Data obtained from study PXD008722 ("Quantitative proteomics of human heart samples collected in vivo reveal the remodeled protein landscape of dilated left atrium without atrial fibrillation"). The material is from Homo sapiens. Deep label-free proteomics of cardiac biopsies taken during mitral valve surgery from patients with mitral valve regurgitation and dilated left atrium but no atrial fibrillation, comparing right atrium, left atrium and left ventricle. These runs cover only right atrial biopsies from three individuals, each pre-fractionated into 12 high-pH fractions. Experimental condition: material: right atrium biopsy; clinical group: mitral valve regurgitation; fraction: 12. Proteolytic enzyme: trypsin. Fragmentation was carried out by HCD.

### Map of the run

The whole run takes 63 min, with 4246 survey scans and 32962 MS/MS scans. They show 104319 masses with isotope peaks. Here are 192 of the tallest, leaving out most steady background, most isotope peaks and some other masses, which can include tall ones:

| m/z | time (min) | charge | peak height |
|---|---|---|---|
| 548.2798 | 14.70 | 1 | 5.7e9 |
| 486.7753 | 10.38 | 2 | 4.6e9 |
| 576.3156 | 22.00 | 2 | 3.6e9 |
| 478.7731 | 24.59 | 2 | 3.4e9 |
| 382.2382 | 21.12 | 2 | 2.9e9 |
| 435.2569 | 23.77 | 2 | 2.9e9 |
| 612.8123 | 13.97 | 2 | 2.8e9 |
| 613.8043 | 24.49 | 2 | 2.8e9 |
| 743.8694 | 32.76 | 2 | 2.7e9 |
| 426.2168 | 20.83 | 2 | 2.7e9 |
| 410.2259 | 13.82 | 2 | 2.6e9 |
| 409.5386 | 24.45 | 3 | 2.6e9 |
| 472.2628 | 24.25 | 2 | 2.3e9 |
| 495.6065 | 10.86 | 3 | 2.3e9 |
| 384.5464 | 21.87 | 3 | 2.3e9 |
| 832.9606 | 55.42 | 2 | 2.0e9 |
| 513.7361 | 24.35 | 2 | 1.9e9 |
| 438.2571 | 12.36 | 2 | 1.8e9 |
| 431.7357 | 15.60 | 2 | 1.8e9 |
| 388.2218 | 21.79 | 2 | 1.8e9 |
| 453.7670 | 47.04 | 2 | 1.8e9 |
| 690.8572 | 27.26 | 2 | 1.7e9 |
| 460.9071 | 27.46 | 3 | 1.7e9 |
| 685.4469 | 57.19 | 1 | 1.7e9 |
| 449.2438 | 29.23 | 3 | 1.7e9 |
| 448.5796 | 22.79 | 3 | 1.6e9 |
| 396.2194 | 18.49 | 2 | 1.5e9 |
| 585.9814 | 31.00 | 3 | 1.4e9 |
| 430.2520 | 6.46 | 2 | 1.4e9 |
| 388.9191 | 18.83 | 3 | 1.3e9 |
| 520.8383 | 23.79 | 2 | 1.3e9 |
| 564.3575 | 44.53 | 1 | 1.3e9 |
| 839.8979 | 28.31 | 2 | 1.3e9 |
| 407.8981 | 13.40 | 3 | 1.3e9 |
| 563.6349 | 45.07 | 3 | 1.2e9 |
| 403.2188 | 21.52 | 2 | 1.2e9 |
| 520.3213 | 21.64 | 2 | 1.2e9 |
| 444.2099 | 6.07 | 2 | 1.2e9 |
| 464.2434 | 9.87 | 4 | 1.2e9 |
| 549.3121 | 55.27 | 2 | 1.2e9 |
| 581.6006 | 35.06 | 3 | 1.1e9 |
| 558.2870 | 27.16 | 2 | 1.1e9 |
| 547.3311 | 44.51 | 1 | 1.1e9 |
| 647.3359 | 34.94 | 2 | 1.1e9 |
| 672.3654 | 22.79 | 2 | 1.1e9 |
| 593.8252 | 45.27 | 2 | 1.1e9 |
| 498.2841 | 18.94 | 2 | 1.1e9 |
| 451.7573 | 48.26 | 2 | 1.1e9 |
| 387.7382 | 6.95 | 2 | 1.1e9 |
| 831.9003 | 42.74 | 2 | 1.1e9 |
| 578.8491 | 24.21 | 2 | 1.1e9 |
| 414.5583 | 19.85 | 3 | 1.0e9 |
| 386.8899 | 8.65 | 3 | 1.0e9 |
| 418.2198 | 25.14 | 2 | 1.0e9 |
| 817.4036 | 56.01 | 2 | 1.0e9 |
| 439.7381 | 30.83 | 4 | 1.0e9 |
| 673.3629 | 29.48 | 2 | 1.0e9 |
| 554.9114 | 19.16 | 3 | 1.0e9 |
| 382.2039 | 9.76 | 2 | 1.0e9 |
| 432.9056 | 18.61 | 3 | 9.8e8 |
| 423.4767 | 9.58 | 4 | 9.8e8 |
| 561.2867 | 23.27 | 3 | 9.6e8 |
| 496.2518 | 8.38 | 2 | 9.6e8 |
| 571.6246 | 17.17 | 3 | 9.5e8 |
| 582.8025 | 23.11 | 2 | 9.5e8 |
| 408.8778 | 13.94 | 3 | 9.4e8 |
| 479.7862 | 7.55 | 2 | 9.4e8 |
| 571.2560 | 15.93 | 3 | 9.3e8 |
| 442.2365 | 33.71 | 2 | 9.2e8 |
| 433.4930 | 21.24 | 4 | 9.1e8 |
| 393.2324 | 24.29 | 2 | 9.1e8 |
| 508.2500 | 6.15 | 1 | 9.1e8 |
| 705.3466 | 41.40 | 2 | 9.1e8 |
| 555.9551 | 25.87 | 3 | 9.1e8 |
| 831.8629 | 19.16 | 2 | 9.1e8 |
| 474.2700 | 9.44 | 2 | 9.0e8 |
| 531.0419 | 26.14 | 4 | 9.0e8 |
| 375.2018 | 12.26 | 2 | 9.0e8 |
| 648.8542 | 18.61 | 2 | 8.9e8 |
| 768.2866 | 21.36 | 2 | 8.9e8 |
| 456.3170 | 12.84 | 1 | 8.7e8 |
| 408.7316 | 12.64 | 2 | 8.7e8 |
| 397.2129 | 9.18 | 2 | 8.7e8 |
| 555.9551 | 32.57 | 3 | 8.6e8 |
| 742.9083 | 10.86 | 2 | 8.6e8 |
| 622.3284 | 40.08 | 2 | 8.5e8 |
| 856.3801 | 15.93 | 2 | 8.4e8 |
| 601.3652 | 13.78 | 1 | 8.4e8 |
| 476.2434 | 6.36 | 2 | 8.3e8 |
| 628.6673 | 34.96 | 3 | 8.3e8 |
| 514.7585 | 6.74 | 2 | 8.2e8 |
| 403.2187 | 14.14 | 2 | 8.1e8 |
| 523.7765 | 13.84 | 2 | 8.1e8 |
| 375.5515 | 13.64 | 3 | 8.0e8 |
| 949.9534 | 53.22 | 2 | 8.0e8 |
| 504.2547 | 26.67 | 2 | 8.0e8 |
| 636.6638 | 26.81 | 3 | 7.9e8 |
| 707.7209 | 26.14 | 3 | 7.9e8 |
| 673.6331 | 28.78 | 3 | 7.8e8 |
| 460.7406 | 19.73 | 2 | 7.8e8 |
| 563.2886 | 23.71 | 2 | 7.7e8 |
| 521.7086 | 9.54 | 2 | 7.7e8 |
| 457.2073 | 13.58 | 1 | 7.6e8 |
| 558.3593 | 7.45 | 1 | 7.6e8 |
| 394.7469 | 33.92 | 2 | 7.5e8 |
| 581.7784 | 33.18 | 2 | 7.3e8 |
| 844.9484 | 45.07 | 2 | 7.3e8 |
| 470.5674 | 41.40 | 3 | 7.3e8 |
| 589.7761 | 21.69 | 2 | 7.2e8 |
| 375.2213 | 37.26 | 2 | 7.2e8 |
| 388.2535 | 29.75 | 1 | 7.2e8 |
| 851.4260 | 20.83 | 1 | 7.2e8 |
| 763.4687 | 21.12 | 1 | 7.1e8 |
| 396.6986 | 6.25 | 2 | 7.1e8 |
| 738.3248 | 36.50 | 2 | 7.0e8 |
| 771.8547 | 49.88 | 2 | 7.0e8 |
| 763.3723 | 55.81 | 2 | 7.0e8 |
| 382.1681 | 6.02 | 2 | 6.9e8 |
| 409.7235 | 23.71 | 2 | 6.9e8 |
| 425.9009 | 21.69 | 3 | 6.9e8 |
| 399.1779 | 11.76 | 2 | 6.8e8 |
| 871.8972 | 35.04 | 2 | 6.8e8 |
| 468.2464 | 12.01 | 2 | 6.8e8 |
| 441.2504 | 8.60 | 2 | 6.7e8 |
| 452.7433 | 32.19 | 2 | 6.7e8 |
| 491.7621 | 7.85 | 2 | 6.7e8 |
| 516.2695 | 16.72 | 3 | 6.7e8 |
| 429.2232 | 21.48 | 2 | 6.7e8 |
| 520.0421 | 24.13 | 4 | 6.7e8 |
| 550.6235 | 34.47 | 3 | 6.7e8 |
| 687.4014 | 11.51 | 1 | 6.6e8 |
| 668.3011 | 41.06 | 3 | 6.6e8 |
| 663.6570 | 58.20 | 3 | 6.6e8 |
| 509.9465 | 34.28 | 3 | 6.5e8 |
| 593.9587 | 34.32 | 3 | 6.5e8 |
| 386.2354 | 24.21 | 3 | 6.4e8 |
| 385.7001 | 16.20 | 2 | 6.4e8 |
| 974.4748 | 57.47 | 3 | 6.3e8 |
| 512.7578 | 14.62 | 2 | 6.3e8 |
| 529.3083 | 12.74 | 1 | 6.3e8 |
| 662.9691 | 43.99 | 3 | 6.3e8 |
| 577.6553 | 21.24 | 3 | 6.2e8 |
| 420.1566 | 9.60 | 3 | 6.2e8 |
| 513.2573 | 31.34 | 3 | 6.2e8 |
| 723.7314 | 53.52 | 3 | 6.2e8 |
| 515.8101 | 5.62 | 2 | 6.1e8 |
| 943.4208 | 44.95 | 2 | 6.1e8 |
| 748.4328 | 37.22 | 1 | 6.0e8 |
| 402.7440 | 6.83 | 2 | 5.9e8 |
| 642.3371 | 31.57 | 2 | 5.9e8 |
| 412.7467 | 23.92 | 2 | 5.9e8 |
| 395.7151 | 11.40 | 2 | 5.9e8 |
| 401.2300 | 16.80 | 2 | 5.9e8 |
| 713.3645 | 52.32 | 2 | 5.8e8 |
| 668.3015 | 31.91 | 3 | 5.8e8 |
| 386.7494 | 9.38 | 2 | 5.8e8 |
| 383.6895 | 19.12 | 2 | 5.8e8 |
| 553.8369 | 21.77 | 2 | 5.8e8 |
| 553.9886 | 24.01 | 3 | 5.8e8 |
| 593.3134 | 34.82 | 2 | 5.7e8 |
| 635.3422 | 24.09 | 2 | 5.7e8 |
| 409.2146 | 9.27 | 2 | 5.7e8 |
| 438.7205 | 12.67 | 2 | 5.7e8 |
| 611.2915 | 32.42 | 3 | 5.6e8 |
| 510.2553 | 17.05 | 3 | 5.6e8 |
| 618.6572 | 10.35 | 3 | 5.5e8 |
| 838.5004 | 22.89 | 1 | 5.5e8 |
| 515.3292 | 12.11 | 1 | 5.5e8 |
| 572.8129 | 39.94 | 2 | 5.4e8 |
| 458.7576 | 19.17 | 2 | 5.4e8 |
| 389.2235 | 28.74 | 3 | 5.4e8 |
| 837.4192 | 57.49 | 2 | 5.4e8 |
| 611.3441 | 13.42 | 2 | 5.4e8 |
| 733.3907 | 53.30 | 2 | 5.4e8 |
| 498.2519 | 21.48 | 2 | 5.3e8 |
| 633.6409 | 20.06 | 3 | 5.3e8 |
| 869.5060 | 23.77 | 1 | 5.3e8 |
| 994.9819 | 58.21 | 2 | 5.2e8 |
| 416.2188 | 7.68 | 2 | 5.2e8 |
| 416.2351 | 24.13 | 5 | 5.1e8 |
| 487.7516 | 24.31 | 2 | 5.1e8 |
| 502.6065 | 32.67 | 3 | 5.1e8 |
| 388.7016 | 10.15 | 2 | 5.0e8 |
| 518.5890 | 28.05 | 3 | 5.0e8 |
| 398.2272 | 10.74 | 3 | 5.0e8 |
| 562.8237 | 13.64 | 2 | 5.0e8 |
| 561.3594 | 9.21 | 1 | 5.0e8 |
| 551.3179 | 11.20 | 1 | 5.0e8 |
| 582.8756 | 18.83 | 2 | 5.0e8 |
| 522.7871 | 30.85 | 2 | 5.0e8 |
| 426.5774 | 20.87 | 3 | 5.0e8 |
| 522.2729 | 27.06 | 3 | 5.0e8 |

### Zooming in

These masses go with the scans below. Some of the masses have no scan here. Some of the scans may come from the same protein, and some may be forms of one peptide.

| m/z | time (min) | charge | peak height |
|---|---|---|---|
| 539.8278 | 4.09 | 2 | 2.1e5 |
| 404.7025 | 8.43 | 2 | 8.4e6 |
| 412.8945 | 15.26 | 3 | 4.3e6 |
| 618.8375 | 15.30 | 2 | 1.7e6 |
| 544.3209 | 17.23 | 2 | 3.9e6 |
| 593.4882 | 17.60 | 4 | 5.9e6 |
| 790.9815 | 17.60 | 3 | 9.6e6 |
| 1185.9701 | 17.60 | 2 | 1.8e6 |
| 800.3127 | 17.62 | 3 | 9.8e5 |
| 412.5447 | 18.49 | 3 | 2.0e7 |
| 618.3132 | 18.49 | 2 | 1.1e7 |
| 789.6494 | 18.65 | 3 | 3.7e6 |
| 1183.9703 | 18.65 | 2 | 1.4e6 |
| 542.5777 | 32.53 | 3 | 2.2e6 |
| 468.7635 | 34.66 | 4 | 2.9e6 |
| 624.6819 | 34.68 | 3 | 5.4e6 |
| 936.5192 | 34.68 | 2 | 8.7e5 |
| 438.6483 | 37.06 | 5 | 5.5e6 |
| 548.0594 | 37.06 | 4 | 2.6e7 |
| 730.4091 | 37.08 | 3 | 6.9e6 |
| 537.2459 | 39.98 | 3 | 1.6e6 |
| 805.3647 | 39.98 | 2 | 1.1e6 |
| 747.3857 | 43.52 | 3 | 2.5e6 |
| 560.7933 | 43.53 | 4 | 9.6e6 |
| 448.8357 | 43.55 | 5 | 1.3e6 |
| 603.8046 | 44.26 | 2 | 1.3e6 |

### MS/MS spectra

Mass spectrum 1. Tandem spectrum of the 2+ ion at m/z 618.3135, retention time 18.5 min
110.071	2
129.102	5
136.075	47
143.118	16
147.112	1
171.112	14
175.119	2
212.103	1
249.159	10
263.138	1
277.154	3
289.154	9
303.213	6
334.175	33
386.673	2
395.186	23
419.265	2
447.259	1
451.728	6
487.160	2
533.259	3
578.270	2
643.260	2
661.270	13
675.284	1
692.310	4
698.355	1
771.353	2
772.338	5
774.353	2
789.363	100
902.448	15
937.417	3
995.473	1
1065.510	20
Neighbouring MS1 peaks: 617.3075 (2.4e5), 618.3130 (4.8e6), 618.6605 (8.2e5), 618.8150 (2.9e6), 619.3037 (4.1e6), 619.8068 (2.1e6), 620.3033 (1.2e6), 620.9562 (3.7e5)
Best hit: AVYLPNC[Carbamidomethyl]DRK
Chance of being right: 0.99
Close rivals: none close
Peak labels:
129.102,y1-H2O
136.075,imm Y
143.118,a2
147.112,y1
171.112,b2
212.103,int(PN)
249.159,int(YL-CO)
263.138,int(VY)
277.154,int(YL)
303.213,y2
334.175,b3
386.673,y6-NH3 2+
395.186,y6 2+
419.265,a4
447.259,b4
451.728,y7 2+
487.160,int(PNC[Carbamidomethyl]D)
533.259,y8 2+
578.270,y4
643.260,int(PNC[Carbamidomethyl]DR)
675.284,y5-NH3
692.310,y5
771.353,y6-H2O
772.338,y6-NH3
789.363,y6
902.448,y7
1065.510,y8

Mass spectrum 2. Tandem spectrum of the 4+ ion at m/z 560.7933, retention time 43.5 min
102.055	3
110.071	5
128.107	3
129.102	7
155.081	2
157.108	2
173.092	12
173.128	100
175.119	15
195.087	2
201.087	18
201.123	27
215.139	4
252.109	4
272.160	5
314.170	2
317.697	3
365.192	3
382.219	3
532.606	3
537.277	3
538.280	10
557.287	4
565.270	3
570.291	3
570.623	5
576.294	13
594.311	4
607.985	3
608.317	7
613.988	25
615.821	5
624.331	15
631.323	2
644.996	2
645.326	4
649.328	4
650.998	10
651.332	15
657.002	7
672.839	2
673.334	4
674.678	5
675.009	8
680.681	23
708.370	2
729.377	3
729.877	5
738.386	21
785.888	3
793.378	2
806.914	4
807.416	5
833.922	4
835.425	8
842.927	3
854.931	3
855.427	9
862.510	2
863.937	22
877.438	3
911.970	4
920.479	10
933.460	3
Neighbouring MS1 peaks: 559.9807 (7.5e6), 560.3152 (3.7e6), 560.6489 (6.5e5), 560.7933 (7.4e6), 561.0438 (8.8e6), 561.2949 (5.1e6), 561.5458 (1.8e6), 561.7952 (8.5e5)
Best hit: SLAELGGHLDQQVEEFRRR
Chance of being right: 0.99
Close rivals: none close
Peak labels:
102.055,imm E
110.071,imm H
157.108,y1-H2O
173.092,int(AE-CO)
173.128,a2
175.119,y1
195.087,int(GH)
201.087,int(AE)
201.123,b2
252.109,int(GGH)
272.160,b3
314.170,int(LAE)
317.697,y4 2+
365.192,int(LGGH)
382.219,y5 2+
538.280,y12 3+
557.287,y13 3+
576.294,y14 3+
613.988,y15 3+
615.821,y9-NH3 2+
624.331,y9 2+
657.002,y16 3+
672.839,y10-H2O 2+
673.334,y10-NH3 2+
680.681,y17 3+
729.377,y11-H2O 2+
729.877,y11-NH3 2+
738.386,y11 2+
806.914,y12 2+
807.416,y12 2+ isotope
835.425,y13 2+
854.931,y14-H2O 2+
855.427,y14-NH3 2+
863.937,y14 2+
911.970,y15-NH3 2+
920.479,y15 2+

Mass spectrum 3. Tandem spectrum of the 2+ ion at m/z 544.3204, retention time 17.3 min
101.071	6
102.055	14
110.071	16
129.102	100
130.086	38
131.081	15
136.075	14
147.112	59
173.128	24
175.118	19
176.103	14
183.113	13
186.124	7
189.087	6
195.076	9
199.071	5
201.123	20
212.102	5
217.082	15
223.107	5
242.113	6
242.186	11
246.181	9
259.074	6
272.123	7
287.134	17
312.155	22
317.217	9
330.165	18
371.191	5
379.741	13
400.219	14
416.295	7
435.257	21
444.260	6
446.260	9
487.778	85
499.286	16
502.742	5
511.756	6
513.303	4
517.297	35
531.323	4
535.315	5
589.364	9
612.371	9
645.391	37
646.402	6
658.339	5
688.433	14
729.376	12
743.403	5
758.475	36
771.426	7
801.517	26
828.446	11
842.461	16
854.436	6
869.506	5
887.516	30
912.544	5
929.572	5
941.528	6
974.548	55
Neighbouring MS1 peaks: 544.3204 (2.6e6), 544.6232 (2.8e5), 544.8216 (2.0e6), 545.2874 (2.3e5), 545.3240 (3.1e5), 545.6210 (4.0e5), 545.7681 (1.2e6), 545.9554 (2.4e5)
Best hit: ISELKAEAVK
Chance of being right: 0.99
Close rivals: none close
Peak labels:
102.055,imm E
129.102,y1-H2O
130.086,y1-NH3
147.112,y1
173.128,a2
183.113,b2-H2O
189.087,int(SE-CO)
199.071,int(SE-H2O)
201.123,b2
217.082,int(SE)
242.186,int(LK)
246.181,y2
272.123,int(AEA)
312.155,b3-H2O
317.217,y3
330.165,b3
371.191,int(AEAV)
379.741,y7 2+
400.219,int(KAEA)
435.257,y8-H2O 2+
444.260,y8 2+
446.260,y4
487.778,y9 2+
499.286,y5-H2O
517.297,y5
535.315,p-H2O 2+
645.391,y6
758.475,y7
771.426,b7
842.461,b8
869.506,y8-H2O
887.516,y8
941.528,b9
974.548,y9

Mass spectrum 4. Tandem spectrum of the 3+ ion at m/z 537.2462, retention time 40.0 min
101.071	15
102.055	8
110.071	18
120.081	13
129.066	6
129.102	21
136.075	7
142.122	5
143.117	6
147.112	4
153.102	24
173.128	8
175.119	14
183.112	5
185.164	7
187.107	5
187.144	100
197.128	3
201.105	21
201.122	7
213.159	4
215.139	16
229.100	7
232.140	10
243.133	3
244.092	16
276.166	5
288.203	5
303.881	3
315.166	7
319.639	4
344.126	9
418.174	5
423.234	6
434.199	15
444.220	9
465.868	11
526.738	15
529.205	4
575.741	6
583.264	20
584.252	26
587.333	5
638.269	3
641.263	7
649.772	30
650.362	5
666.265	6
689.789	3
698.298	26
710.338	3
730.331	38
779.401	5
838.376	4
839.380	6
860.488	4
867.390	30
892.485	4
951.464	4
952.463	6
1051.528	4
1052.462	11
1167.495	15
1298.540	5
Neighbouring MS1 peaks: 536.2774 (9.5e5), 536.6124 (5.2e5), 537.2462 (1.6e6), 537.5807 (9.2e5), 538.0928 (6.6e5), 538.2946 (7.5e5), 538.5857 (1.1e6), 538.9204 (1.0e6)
Best hit: TIPMDGQHFC[Carbamidomethyl]FTR
Chance of being right: 0.99
Close rivals: none close
Peak labels:
101.071,imm Q
110.071,imm H
120.081,imm F
175.119,y1
187.144,a2
197.128,b2-H2O
201.105,int(PM-CO)
215.139,b2
229.100,int(PM)
276.166,y2
344.126,int(PMD)
423.234,y3
434.199,y6 2+
465.868,y11 3+
526.738,y8 2+
529.205,int(PMDGQ)
575.741,y9-NH3 2+
583.264,y4
584.252,y9 2+
641.263,y10-NH3 2+
649.772,y10 2+
666.265,int(PMDGQH)
689.789,y11-NH3 2+
698.298,y11 2+
730.331,y5
867.390,y6
1052.462,y8
1167.495,y9
1298.540,y10

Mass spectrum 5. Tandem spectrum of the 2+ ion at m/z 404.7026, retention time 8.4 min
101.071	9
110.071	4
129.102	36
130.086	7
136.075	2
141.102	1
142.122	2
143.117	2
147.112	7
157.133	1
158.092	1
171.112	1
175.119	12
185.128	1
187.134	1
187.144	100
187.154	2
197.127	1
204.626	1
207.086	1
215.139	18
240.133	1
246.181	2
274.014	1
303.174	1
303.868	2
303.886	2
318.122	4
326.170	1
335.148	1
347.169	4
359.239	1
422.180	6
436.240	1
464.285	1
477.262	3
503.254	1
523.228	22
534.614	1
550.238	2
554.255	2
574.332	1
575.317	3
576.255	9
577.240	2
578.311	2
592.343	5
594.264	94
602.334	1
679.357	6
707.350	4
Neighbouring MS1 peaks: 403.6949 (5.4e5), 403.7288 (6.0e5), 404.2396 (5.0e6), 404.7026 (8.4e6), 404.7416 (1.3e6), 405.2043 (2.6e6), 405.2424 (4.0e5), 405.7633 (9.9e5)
Best hit: TLATSC[Carbamidomethyl]R
Chance of being right: 0.99
Close rivals: none close
Peak labels:
157.133,int(LA-CO)
158.092,y1-NH3
175.119,y1
185.128,int(LA)
187.144,a2
197.127,b2-H2O
215.139,b2
318.122,y2-NH3
335.148,y2
422.180,y3
523.228,y4
576.255,y5-H2O
577.240,y5-NH3
594.264,y5
707.350,y6

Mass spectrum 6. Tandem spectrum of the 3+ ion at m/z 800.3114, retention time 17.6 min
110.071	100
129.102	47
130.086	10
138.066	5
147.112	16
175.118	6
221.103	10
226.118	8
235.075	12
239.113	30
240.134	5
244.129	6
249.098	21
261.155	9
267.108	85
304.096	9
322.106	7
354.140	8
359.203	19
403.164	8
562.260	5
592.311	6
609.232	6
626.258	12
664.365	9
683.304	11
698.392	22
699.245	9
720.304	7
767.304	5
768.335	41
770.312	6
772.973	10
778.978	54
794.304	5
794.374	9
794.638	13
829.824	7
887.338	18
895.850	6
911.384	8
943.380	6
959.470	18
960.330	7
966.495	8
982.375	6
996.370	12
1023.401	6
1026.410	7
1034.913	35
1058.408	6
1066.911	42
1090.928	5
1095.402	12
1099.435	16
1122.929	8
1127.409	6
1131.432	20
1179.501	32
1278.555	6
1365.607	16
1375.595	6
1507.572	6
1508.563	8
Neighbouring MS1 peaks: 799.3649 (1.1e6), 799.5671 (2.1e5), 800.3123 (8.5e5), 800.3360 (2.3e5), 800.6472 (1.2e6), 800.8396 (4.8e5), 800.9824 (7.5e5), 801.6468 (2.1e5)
Best hit: HESC[Carbamidomethyl]GQC[Carbamidomethyl]TPC[Carbamidomethyl]REGVDW[Dioxidation]M[Oxidation]NK
Chance of being right: 0.90
Close rivals: none close
Peak labels:
110.071,imm H
129.102,y1-H2O
130.086,y1-NH3
147.112,y1
239.113,a2
244.129,y2-NH3
249.098,b2-H2O
261.155,y2
267.108,b2
354.140,b3
562.260,y4-CH4SO
609.232,y4-NH3
626.258,y4
699.245,b6
720.304,y11 2+
778.978,p-CH4SO 3+
794.304,p-H2O 3+
794.638,p-NH3 3+
829.824,b14 2+
887.338,b15 2+
911.384,y15-CH4SO 2+
943.380,y15 2+
960.330,b8
996.370,b16 2+
1023.401,y16 2+
1026.410,y8
1034.913,y17-CH4SO 2+
1058.408,y17-NH3 2+
1066.911,y17 2+
1099.435,y18-CH4SO 2+
1122.929,y18-NH3 2+
1131.432,y18 2+
1278.555,y10-CH4SO
1375.595,y11-CH4SO

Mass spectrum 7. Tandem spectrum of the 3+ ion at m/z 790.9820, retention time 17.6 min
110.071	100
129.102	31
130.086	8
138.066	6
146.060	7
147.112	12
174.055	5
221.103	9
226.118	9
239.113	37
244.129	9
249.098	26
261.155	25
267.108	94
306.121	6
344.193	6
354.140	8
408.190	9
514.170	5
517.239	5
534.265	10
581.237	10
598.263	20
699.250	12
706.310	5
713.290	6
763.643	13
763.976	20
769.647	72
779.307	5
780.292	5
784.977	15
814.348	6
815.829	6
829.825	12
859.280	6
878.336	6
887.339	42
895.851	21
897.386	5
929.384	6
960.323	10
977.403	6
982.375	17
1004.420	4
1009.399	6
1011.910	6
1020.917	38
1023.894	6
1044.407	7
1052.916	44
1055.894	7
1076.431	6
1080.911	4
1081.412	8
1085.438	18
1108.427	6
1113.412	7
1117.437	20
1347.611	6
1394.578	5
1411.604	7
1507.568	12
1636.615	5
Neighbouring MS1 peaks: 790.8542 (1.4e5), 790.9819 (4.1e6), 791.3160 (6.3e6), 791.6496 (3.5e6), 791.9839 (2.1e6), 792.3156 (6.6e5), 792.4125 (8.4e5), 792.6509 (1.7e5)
Against scan 6, this peptide measures about 27.99 Da lighter. Shared peaks include that scan's b2, b3, b6, b8, b14 2+, b15 2+, y1 and y2. Shifted by that mass, divided by the ion's charge: that scan's b16 2+ to 982.375, y4 to 598.263, y11 2+ to 706.310, y15 2+ to 929.384, y16 2+ to 1009.399.
Best hit: HESC[Carbamidomethyl]GQC[Carbamidomethyl]TPC[Carbamidomethyl]REGVDW[Trp->Kynurenin]M[Oxidation]NK
Chance of being right: 0.90
Close rivals: none close
Peak labels:
110.071,imm H
129.102,y1-H2O
130.086,y1-NH3
147.112,y1
239.113,a2
244.129,y2-NH3
249.098,b2-H2O
261.155,y2
267.108,b2
344.193,y3-CH4SO
354.140,b3
408.190,y3
514.170,b4
534.265,y4-CH4SO
581.237,y4-NH3
598.263,y4
699.250,b6
706.310,y11 2+
713.290,y5
769.647,p-CH4SO 3+
780.292,b13 2+
784.977,p-H2O 3+
829.825,b14 2+
859.280,b7
878.336,b15-H2O 2+
887.339,b15 2+
897.386,y15-CH4SO 2+
929.384,y15 2+
960.323,b8
977.403,y16-CH4SO 2+
982.375,b16 2+
1009.399,y16 2+
1020.917,y17-CH4SO 2+
1044.407,y17-NH3 2+
1052.916,y17 2+
1055.894,b17 2+
1085.438,y18-CH4SO 2+
1108.427,y18-H2O 2+
1117.437,y18 2+
1347.611,y11-CH4SO
1394.578,y11-NH3
1411.604,y11

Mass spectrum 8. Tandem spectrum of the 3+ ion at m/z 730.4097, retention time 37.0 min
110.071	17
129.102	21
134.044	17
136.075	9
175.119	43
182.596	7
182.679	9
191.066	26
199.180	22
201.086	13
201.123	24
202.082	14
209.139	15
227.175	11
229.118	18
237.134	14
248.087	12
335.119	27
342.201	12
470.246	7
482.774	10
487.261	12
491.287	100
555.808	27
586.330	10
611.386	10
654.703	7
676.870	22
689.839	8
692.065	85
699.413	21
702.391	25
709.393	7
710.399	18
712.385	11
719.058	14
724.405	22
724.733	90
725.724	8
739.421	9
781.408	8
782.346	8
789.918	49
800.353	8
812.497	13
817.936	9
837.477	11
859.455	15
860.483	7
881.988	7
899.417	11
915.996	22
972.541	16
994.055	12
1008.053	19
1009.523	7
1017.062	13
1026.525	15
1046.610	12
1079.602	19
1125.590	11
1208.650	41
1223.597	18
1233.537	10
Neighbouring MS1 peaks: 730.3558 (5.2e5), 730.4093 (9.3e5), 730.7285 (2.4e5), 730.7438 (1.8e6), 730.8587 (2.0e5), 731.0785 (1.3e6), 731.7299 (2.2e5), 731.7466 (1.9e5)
Best hit: DILLRPELEELRNKHSAR
Chance of being right: 0.99
Close rivals: none close
Peak labels:
110.071,imm H
175.119,y1
199.180,int(IL-CO)
201.123,a2
227.175,int(IL)
229.118,b2
342.201,b3
470.246,y4
482.774,y8-NH3 2+
491.287,y8 2+
555.808,y9 2+
611.386,b5
676.870,y11 2+
692.065,y17 3+
712.385,y6
724.405,p-H2O 3+
724.733,p-NH3 3+
739.421,b12 2+
781.408,y13-NH3 2+
789.918,y13 2+
837.477,b7
859.455,y14-NH3 2+
860.483,b14 2+
915.996,y15-NH3 2+
972.541,b16 2+
1008.053,b17 2+
1079.602,b9
1208.650,b10

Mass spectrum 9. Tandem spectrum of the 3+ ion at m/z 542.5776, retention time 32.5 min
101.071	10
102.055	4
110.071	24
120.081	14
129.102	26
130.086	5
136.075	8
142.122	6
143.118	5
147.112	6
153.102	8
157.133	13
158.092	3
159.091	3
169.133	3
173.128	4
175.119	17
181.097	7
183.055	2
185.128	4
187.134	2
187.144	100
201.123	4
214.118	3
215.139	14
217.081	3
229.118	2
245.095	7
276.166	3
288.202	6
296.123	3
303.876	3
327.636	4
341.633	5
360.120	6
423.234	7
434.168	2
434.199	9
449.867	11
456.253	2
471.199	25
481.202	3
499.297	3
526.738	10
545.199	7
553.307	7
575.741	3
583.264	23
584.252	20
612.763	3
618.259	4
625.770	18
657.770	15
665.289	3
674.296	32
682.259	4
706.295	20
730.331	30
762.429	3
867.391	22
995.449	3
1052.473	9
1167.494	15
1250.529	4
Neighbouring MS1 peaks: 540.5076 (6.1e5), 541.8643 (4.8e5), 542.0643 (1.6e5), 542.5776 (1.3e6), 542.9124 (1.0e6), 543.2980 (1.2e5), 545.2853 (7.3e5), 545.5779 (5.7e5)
Relative to scan 4, this peptide measures about 15.99 Da heavier. The peaks in common include scan 4's y4, y5, y6, y6 2+, y8, y8 2+, y9 and y9 2+. Moved by the same mass, divided by the ion's charge: scan 4's y10 2+ to 657.770, y11 2+ to 706.295, y11 3+ to 471.199.
Best hit: TIPM[Oxidation]DGQHFC[Carbamidomethyl]FTR
Chance of being right: 0.99
Close rivals: none close
Peak labels:
101.071,imm Q
110.071,imm H
120.081,imm F
158.092,y1-NH3
175.119,y1
187.144,a2
215.139,b2
245.095,int(PM[Oxidation])
276.166,y2
360.120,int(PM[Oxidation]D)
423.234,y3
434.199,y6 2+
471.199,y11 3+
526.738,y8 2+
545.199,int(PM[Oxidation]DGQ)
575.741,y9-NH3 2+
583.264,y4
584.252,y9 2+
625.770,y10-CH4SO 2+
657.770,y10 2+
674.296,y11-CH4SO 2+
682.259,int(PM[Oxidation]DGQH)
706.295,y11 2+
730.331,y5
867.391,y6
995.449,y7
1052.473,y8
1167.494,y9
1250.529,y10-CH4SO

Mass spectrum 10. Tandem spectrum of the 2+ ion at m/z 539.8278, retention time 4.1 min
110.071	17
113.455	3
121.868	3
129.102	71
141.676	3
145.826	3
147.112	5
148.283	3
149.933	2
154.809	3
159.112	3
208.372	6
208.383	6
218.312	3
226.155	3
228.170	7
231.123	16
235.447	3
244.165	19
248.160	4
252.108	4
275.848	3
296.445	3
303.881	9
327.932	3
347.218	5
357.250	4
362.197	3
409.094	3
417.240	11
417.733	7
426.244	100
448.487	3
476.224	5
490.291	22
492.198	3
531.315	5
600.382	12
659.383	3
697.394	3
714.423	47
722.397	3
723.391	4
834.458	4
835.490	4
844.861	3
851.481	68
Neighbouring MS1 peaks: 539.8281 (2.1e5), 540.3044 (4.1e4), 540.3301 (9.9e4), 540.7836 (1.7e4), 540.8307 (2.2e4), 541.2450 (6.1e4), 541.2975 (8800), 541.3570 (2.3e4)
Best hit: VKHNSRLPK
Chance of being right: 0.99
Close rivals: none close
Peak labels:
110.071,imm H
129.102,y1-H2O
147.112,y1
226.155,y2-H2O
228.170,b2
244.165,y2
252.108,int(HN)
347.218,b3-H2O
357.250,y3
417.240,y7-H2O 2+
417.733,y7-NH3 2+
426.244,y7 2+
490.291,y8 2+
531.315,p-NH3 2+
600.382,y5
697.394,y6-NH3
714.423,y6
722.397,b6
834.458,y7-NH3
835.490,b7
851.481,y7

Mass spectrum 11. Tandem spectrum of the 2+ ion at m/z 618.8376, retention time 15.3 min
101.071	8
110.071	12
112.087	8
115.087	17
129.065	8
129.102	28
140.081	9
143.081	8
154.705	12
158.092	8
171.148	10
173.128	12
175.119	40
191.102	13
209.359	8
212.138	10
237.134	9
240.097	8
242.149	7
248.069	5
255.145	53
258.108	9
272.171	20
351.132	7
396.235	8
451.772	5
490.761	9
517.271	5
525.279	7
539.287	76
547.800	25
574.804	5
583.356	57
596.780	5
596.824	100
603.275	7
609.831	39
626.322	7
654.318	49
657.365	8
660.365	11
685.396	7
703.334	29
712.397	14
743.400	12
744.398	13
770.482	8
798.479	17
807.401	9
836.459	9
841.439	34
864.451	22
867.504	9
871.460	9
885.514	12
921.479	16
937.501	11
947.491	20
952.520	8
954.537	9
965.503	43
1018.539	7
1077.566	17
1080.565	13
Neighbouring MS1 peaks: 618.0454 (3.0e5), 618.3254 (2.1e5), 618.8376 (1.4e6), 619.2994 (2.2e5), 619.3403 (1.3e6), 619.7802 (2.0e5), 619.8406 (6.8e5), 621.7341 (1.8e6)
Best hit: AAPREEPLTPR
Chance of being right: 0.99
Close rivals: none close
Peak labels:
112.087,imm R-NH3
115.087,a2
143.081,b2
158.092,y1-NH3
175.119,y1
212.138,a3
255.145,y2-NH3
272.171,y2
396.235,b4
490.761,y8-NH3 2+
525.279,b5
539.287,y9-NH3 2+
547.800,y9 2+
574.804,y10-NH3 2+
583.356,y5
609.831,p-H2O 2+
626.322,a6
654.318,b6
712.397,y6
836.459,a8
841.439,y7
864.451,b8
947.491,b9-H2O
965.503,b9
1077.566,y9-NH3

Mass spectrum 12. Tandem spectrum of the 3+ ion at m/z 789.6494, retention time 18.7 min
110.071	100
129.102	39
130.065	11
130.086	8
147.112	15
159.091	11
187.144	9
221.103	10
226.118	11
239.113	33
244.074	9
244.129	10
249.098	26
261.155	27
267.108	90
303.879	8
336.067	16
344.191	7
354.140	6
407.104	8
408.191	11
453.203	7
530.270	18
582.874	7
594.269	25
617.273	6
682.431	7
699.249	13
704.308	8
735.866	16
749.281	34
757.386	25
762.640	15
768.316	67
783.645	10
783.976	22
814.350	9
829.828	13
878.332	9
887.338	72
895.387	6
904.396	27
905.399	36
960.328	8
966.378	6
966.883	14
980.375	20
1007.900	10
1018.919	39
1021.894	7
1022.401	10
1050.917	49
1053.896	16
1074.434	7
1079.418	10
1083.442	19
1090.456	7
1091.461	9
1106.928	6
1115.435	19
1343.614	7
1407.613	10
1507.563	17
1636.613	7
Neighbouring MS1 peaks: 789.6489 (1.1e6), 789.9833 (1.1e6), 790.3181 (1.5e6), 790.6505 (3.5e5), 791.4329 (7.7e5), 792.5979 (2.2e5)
Compared with scan 7, this peptide measures about 4.00 Da lighter. Recurring here: scan 7's b3, b6, b8, b14 2+, b15 2+, y1, y2 and y3. Shifted by that mass, divided by the ion's charge: that scan's b16 2+ to 980.375, b17 2+ to 1053.896, y4 to 594.269, y11 to 1407.613, y11 2+ to 704.308.
Best hit: HESC[Carbamidomethyl]GQC[Carbamidomethyl]TPC[Carbamidomethyl]REGVDWM[Oxidation]NK
Chance of being right: 0.99
Close rivals: none close
Peak labels:
110.071,imm H
129.102,y1-H2O
130.086,y1-NH3
147.112,y1
159.091,imm W
239.113,a2
244.129,y2-NH3
249.098,b2-H2O
261.155,y2
267.108,b2
344.191,y3-CH4SO
354.140,b3
408.191,y3
530.270,y4-CH4SO
594.269,y4
699.249,b6
704.308,y11 2+
768.316,p-CH4SO 3+
783.645,p-H2O 3+
783.976,p-NH3 3+
829.828,b14 2+
878.332,b15-H2O 2+
887.338,b15 2+
960.328,b8
980.375,b16 2+
1018.919,y17-CH4SO 2+
1050.917,y17 2+
1053.896,b17 2+
1083.442,y18-CH4SO 2+
1106.928,y18-NH3 2+
1115.435,y18 2+
1343.614,y11-CH4SO
1407.613,y11

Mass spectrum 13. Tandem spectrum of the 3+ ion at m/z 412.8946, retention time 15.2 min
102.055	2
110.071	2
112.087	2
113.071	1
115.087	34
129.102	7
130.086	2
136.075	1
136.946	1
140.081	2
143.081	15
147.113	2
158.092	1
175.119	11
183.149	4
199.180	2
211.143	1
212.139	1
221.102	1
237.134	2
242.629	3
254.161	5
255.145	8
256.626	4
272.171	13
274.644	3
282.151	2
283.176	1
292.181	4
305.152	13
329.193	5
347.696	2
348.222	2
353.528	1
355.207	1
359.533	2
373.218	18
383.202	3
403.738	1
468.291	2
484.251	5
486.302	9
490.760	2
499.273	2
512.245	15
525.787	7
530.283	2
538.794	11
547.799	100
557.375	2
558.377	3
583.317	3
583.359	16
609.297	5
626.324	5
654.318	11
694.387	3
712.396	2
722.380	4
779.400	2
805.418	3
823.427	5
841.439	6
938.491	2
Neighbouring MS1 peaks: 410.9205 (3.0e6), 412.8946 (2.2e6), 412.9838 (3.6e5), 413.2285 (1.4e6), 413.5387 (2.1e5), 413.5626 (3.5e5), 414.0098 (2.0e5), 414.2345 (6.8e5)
Same neutral mass as scan 11, at another charge and at about the same time. Recurring here: that scan's b2, b6, y1, y2, y5, y6, y7 and y9 2+.
Best hit: AAPREEPLTPR
Chance of being right: 0.99
Close rivals: none close
Peak labels:
102.055,imm E
112.087,imm R-NH3
115.087,a2
143.081,b2
158.092,y1-NH3
175.119,y1
183.149,int(PL-CO)
211.143,int(PL)
212.139,a3
254.161,y2-H2O
255.145,y2-NH3
272.171,y2
283.176,y5-H2O 2+
292.181,y5 2+
347.696,y6-H2O 2+
355.207,y3-H2O
373.218,y3
383.202,int(PRE)
468.291,y4-H2O
486.302,y4
490.760,y8-NH3 2+
499.273,y8 2+
512.245,int(PREE)
538.794,y9-H2O 2+
547.799,y9 2+
583.317,y10 2+
583.359,y5
609.297,int(PREEP)
626.324,a6
654.318,b6
694.387,y6-H2O
712.396,y6
722.380,int(PREEPL)
823.427,y7-H2O
841.439,y7

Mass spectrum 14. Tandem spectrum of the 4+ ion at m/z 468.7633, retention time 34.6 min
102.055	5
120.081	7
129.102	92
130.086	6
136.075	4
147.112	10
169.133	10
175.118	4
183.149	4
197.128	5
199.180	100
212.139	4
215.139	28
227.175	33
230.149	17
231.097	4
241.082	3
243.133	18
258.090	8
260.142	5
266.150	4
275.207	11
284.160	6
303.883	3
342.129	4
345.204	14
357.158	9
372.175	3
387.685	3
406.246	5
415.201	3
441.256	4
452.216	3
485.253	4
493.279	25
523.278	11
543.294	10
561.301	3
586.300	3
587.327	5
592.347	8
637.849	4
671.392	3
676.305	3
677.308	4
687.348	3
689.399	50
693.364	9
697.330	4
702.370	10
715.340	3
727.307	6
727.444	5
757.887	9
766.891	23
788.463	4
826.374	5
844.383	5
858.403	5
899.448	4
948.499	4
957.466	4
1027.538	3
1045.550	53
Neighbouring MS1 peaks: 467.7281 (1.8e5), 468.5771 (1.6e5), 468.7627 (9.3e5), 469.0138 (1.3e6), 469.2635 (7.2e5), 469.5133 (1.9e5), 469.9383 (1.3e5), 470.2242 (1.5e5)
Best hit: LIIEETKPC[Carbamidomethyl]VPVSMKK
Chance of being right: 0.99
Close rivals: none close
Peak labels:
102.055,imm E
129.102,y1-H2O
130.086,y1-NH3
147.112,y1
169.133,int(VP-CO)
197.128,int(VP)
199.180,a2
212.139,int(TK-H2O)
215.139,int(IE-CO)
227.175,b2
230.149,int(TK)
231.097,int(ET)
243.133,int(IE)
258.090,int(PC[Carbamidomethyl])
260.142,int(MK)
266.150,int(PVS-H2O)
275.207,y2
284.160,int(PVS)
345.204,y6 2+
357.158,int(PC[Carbamidomethyl]V)
372.175,int(IEE)
406.246,y3
415.201,int(PVSM)
485.253,int(KPC[Carbamidomethyl]V)
493.279,y4
523.278,y9 2+
543.294,int(PVSMK)
587.327,y10 2+
592.347,y5
637.849,y11 2+
671.392,y6-H2O
689.399,y6
693.364,y12-H2O 2+
702.370,y12 2+
757.887,y13-H2O 2+
766.891,y13 2+
788.463,y7
948.499,y8
1027.538,y9-H2O
1045.550,y9

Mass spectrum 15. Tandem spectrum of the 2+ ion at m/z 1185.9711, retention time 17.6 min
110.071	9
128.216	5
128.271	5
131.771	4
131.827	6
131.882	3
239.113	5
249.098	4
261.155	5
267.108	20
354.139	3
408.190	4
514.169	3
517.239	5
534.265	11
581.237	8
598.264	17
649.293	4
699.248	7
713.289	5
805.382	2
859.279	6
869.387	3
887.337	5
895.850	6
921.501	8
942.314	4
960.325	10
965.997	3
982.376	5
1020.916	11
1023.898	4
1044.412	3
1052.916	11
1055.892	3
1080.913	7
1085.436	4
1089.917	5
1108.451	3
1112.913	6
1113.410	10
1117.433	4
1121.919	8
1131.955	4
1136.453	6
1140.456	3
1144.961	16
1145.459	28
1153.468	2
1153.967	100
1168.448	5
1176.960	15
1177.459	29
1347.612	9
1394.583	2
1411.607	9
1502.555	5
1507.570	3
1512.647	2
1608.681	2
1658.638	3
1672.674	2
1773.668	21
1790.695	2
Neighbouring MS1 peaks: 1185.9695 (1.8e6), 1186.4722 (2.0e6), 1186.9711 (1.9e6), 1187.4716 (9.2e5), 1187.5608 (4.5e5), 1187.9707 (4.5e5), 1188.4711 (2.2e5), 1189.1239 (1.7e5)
Same neutral mass as scan 7, in a different charge state and at about the same time. Shared peaks include scan 7's b17 2+, y2, y3, y4, y5, y11, y17 2+ and y18 2+.
Best hit: HESC[Carbamidomethyl]GQC[Carbamidomethyl]TPC[Carbamidomethyl]REGVDW[Trp->Kynurenin]M[Oxidation]NK
Chance of being right: 0.90
Close rivals: none close
Peak labels:
110.071,imm H
239.113,a2
249.098,b2-H2O
261.155,y2
267.108,b2
354.139,b3
408.190,y3
514.169,b4
534.265,y4-CH4SO
581.237,y4-NH3
598.264,y4
649.293,y5-CH4SO
699.248,b6
713.289,y5
805.382,y7-CH4SO
859.279,b7
869.387,y7
887.337,b15 2+
942.314,b8-H2O
960.325,b8
982.376,b16 2+
1020.916,y17-CH4SO 2+
1044.412,y17-NH3 2+
1052.916,y17 2+
1055.892,b17 2+
1085.436,y18-CH4SO 2+
1112.913,b18 2+
1113.410,b18 2+ isotope
1117.433,y18 2+
1153.967,p-CH4SO 2+
1176.960,p-H2O 2+
1177.459,p-NH3 2+
1347.612,y11-CH4SO
1394.583,y11-NH3
1411.607,y11
1502.555,b12
1512.647,y12
1608.681,y13-CH4SO
1658.638,b14
1672.674,y13
1773.668,b15

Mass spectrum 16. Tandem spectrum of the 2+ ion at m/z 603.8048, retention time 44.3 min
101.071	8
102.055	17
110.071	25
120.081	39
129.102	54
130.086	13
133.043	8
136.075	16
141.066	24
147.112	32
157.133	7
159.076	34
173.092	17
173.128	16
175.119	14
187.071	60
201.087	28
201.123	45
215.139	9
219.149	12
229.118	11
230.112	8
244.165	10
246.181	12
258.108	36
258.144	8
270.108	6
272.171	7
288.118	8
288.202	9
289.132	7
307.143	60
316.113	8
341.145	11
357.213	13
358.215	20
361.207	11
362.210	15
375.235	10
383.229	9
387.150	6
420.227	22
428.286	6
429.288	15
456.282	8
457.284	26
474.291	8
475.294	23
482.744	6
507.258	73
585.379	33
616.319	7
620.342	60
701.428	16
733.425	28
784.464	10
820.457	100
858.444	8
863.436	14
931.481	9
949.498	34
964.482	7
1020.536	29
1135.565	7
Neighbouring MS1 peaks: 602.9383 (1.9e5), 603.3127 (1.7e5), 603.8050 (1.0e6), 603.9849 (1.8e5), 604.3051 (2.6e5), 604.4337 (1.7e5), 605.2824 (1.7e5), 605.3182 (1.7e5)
Best hit: ADAESLLSLC[Carbamidomethyl]K
Chance of being right: 0.99
Close rivals: none close
Peak labels:
102.055,imm E
129.102,y1-H2O
130.086,y1-NH3
133.043,imm C(cam)
147.112,y1
159.076,a2
173.092,int(AE-CO)
173.128,int(SL-CO)
187.071,b2
201.087,int(AE)
201.123,int(SL)
230.112,a3
258.108,b3
270.108,int(AES-H2O)
288.118,int(AES)
289.132,y2-H2O
307.143,y2
316.113,int(DAE)
358.215,y6-H2O 2+
387.150,b4
420.227,y3
507.258,y4
620.342,y5
733.425,y6
820.457,y7
931.481,y8-H2O
949.498,y8
1020.536,y9
1135.565,y10

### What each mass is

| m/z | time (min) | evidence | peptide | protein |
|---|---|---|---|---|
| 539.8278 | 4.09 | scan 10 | VKHNSRLPK | LXN |
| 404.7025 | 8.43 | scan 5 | TLATSC[Carbamidomethyl]R | INPPL1 |
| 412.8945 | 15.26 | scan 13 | AAPREEPLTPR | INPPL1 |
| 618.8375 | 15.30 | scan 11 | AAPREEPLTPR | INPPL1 |
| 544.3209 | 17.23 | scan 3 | ISELKAEAVK | IGFBP5 |
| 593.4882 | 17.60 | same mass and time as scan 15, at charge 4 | HESC[Carbamidomethyl]GQC[Carbamidomethyl]TPC[Carbamidomethyl]REGVDW[Trp->Kynurenin]M[Oxidation]NK | NDUFV1 |
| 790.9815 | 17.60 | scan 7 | HESC[Carbamidomethyl]GQC[Carbamidomethyl]TPC[Carbamidomethyl]REGVDW[Trp->Kynurenin]M[Oxidation]NK | NDUFV1 |
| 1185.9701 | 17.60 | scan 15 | HESC[Carbamidomethyl]GQC[Carbamidomethyl]TPC[Carbamidomethyl]REGVDW[Trp->Kynurenin]M[Oxidation]NK | NDUFV1 |
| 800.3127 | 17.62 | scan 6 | HESC[Carbamidomethyl]GQC[Carbamidomethyl]TPC[Carbamidomethyl]REGVDW[Dioxidation]M[Oxidation]NK | NDUFV1 |
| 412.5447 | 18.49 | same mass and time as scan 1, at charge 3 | AVYLPNC[Carbamidomethyl]DRK | IGFBP5 |
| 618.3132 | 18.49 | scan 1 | AVYLPNC[Carbamidomethyl]DRK | IGFBP5 |
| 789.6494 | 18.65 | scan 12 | HESC[Carbamidomethyl]GQC[Carbamidomethyl]TPC[Carbamidomethyl]REGVDWM[Oxidation]NK | NDUFV1 |
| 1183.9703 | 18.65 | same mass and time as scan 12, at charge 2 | HESC[Carbamidomethyl]GQC[Carbamidomethyl]TPC[Carbamidomethyl]REGVDWM[Oxidation]NK | NDUFV1 |
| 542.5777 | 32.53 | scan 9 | TIPM[Oxidation]DGQHFC[Carbamidomethyl]FTR | ALDH1B1 |
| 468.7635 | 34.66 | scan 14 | LIIEETKPC[Carbamidomethyl]VPVSMKK | ANK3 |
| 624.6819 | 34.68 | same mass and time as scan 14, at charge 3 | LIIEETKPC[Carbamidomethyl]VPVSMKK | ANK3 |
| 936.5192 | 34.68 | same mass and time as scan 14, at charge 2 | LIIEETKPC[Carbamidomethyl]VPVSMKK | ANK3 |
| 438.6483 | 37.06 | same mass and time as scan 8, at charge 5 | DILLRPELEELRNKHSAR | CYB5R3 |
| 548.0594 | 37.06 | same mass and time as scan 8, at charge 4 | DILLRPELEELRNKHSAR | CYB5R3 |
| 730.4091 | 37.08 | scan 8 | DILLRPELEELRNKHSAR | CYB5R3 |
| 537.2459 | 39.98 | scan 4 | TIPMDGQHFC[Carbamidomethyl]FTR | ALDH1B1 |
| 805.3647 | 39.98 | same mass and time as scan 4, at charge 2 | TIPMDGQHFC[Carbamidomethyl]FTR | ALDH1B1 |
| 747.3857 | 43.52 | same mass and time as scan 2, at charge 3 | SLAELGGHLDQQVEEFRRR | APOA4 |
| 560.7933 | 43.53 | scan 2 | SLAELGGHLDQQVEEFRRR | APOA4 |
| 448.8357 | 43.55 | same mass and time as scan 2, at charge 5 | SLAELGGHLDQQVEEFRRR | APOA4 |
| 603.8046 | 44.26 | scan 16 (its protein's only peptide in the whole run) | ADAESLLSLC[Carbamidomethyl]K | SHD (rests on one peptide) |

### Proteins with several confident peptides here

- Scans 1 and 3: 2 peptides of Insulin-like growth factor-binding protein 5 (IGFBP5, P24593). These scans cover residues 144-153 and 213-222 of its 272 residues.
- Scans 5, 11 and 13: 2 peptides of Phosphatidylinositol 3,4,5-trisphosphate 5-phosphatase 2 (INPPL1, O15357). These scans cover residues 210-216 and 950-960 of its 1258 residues.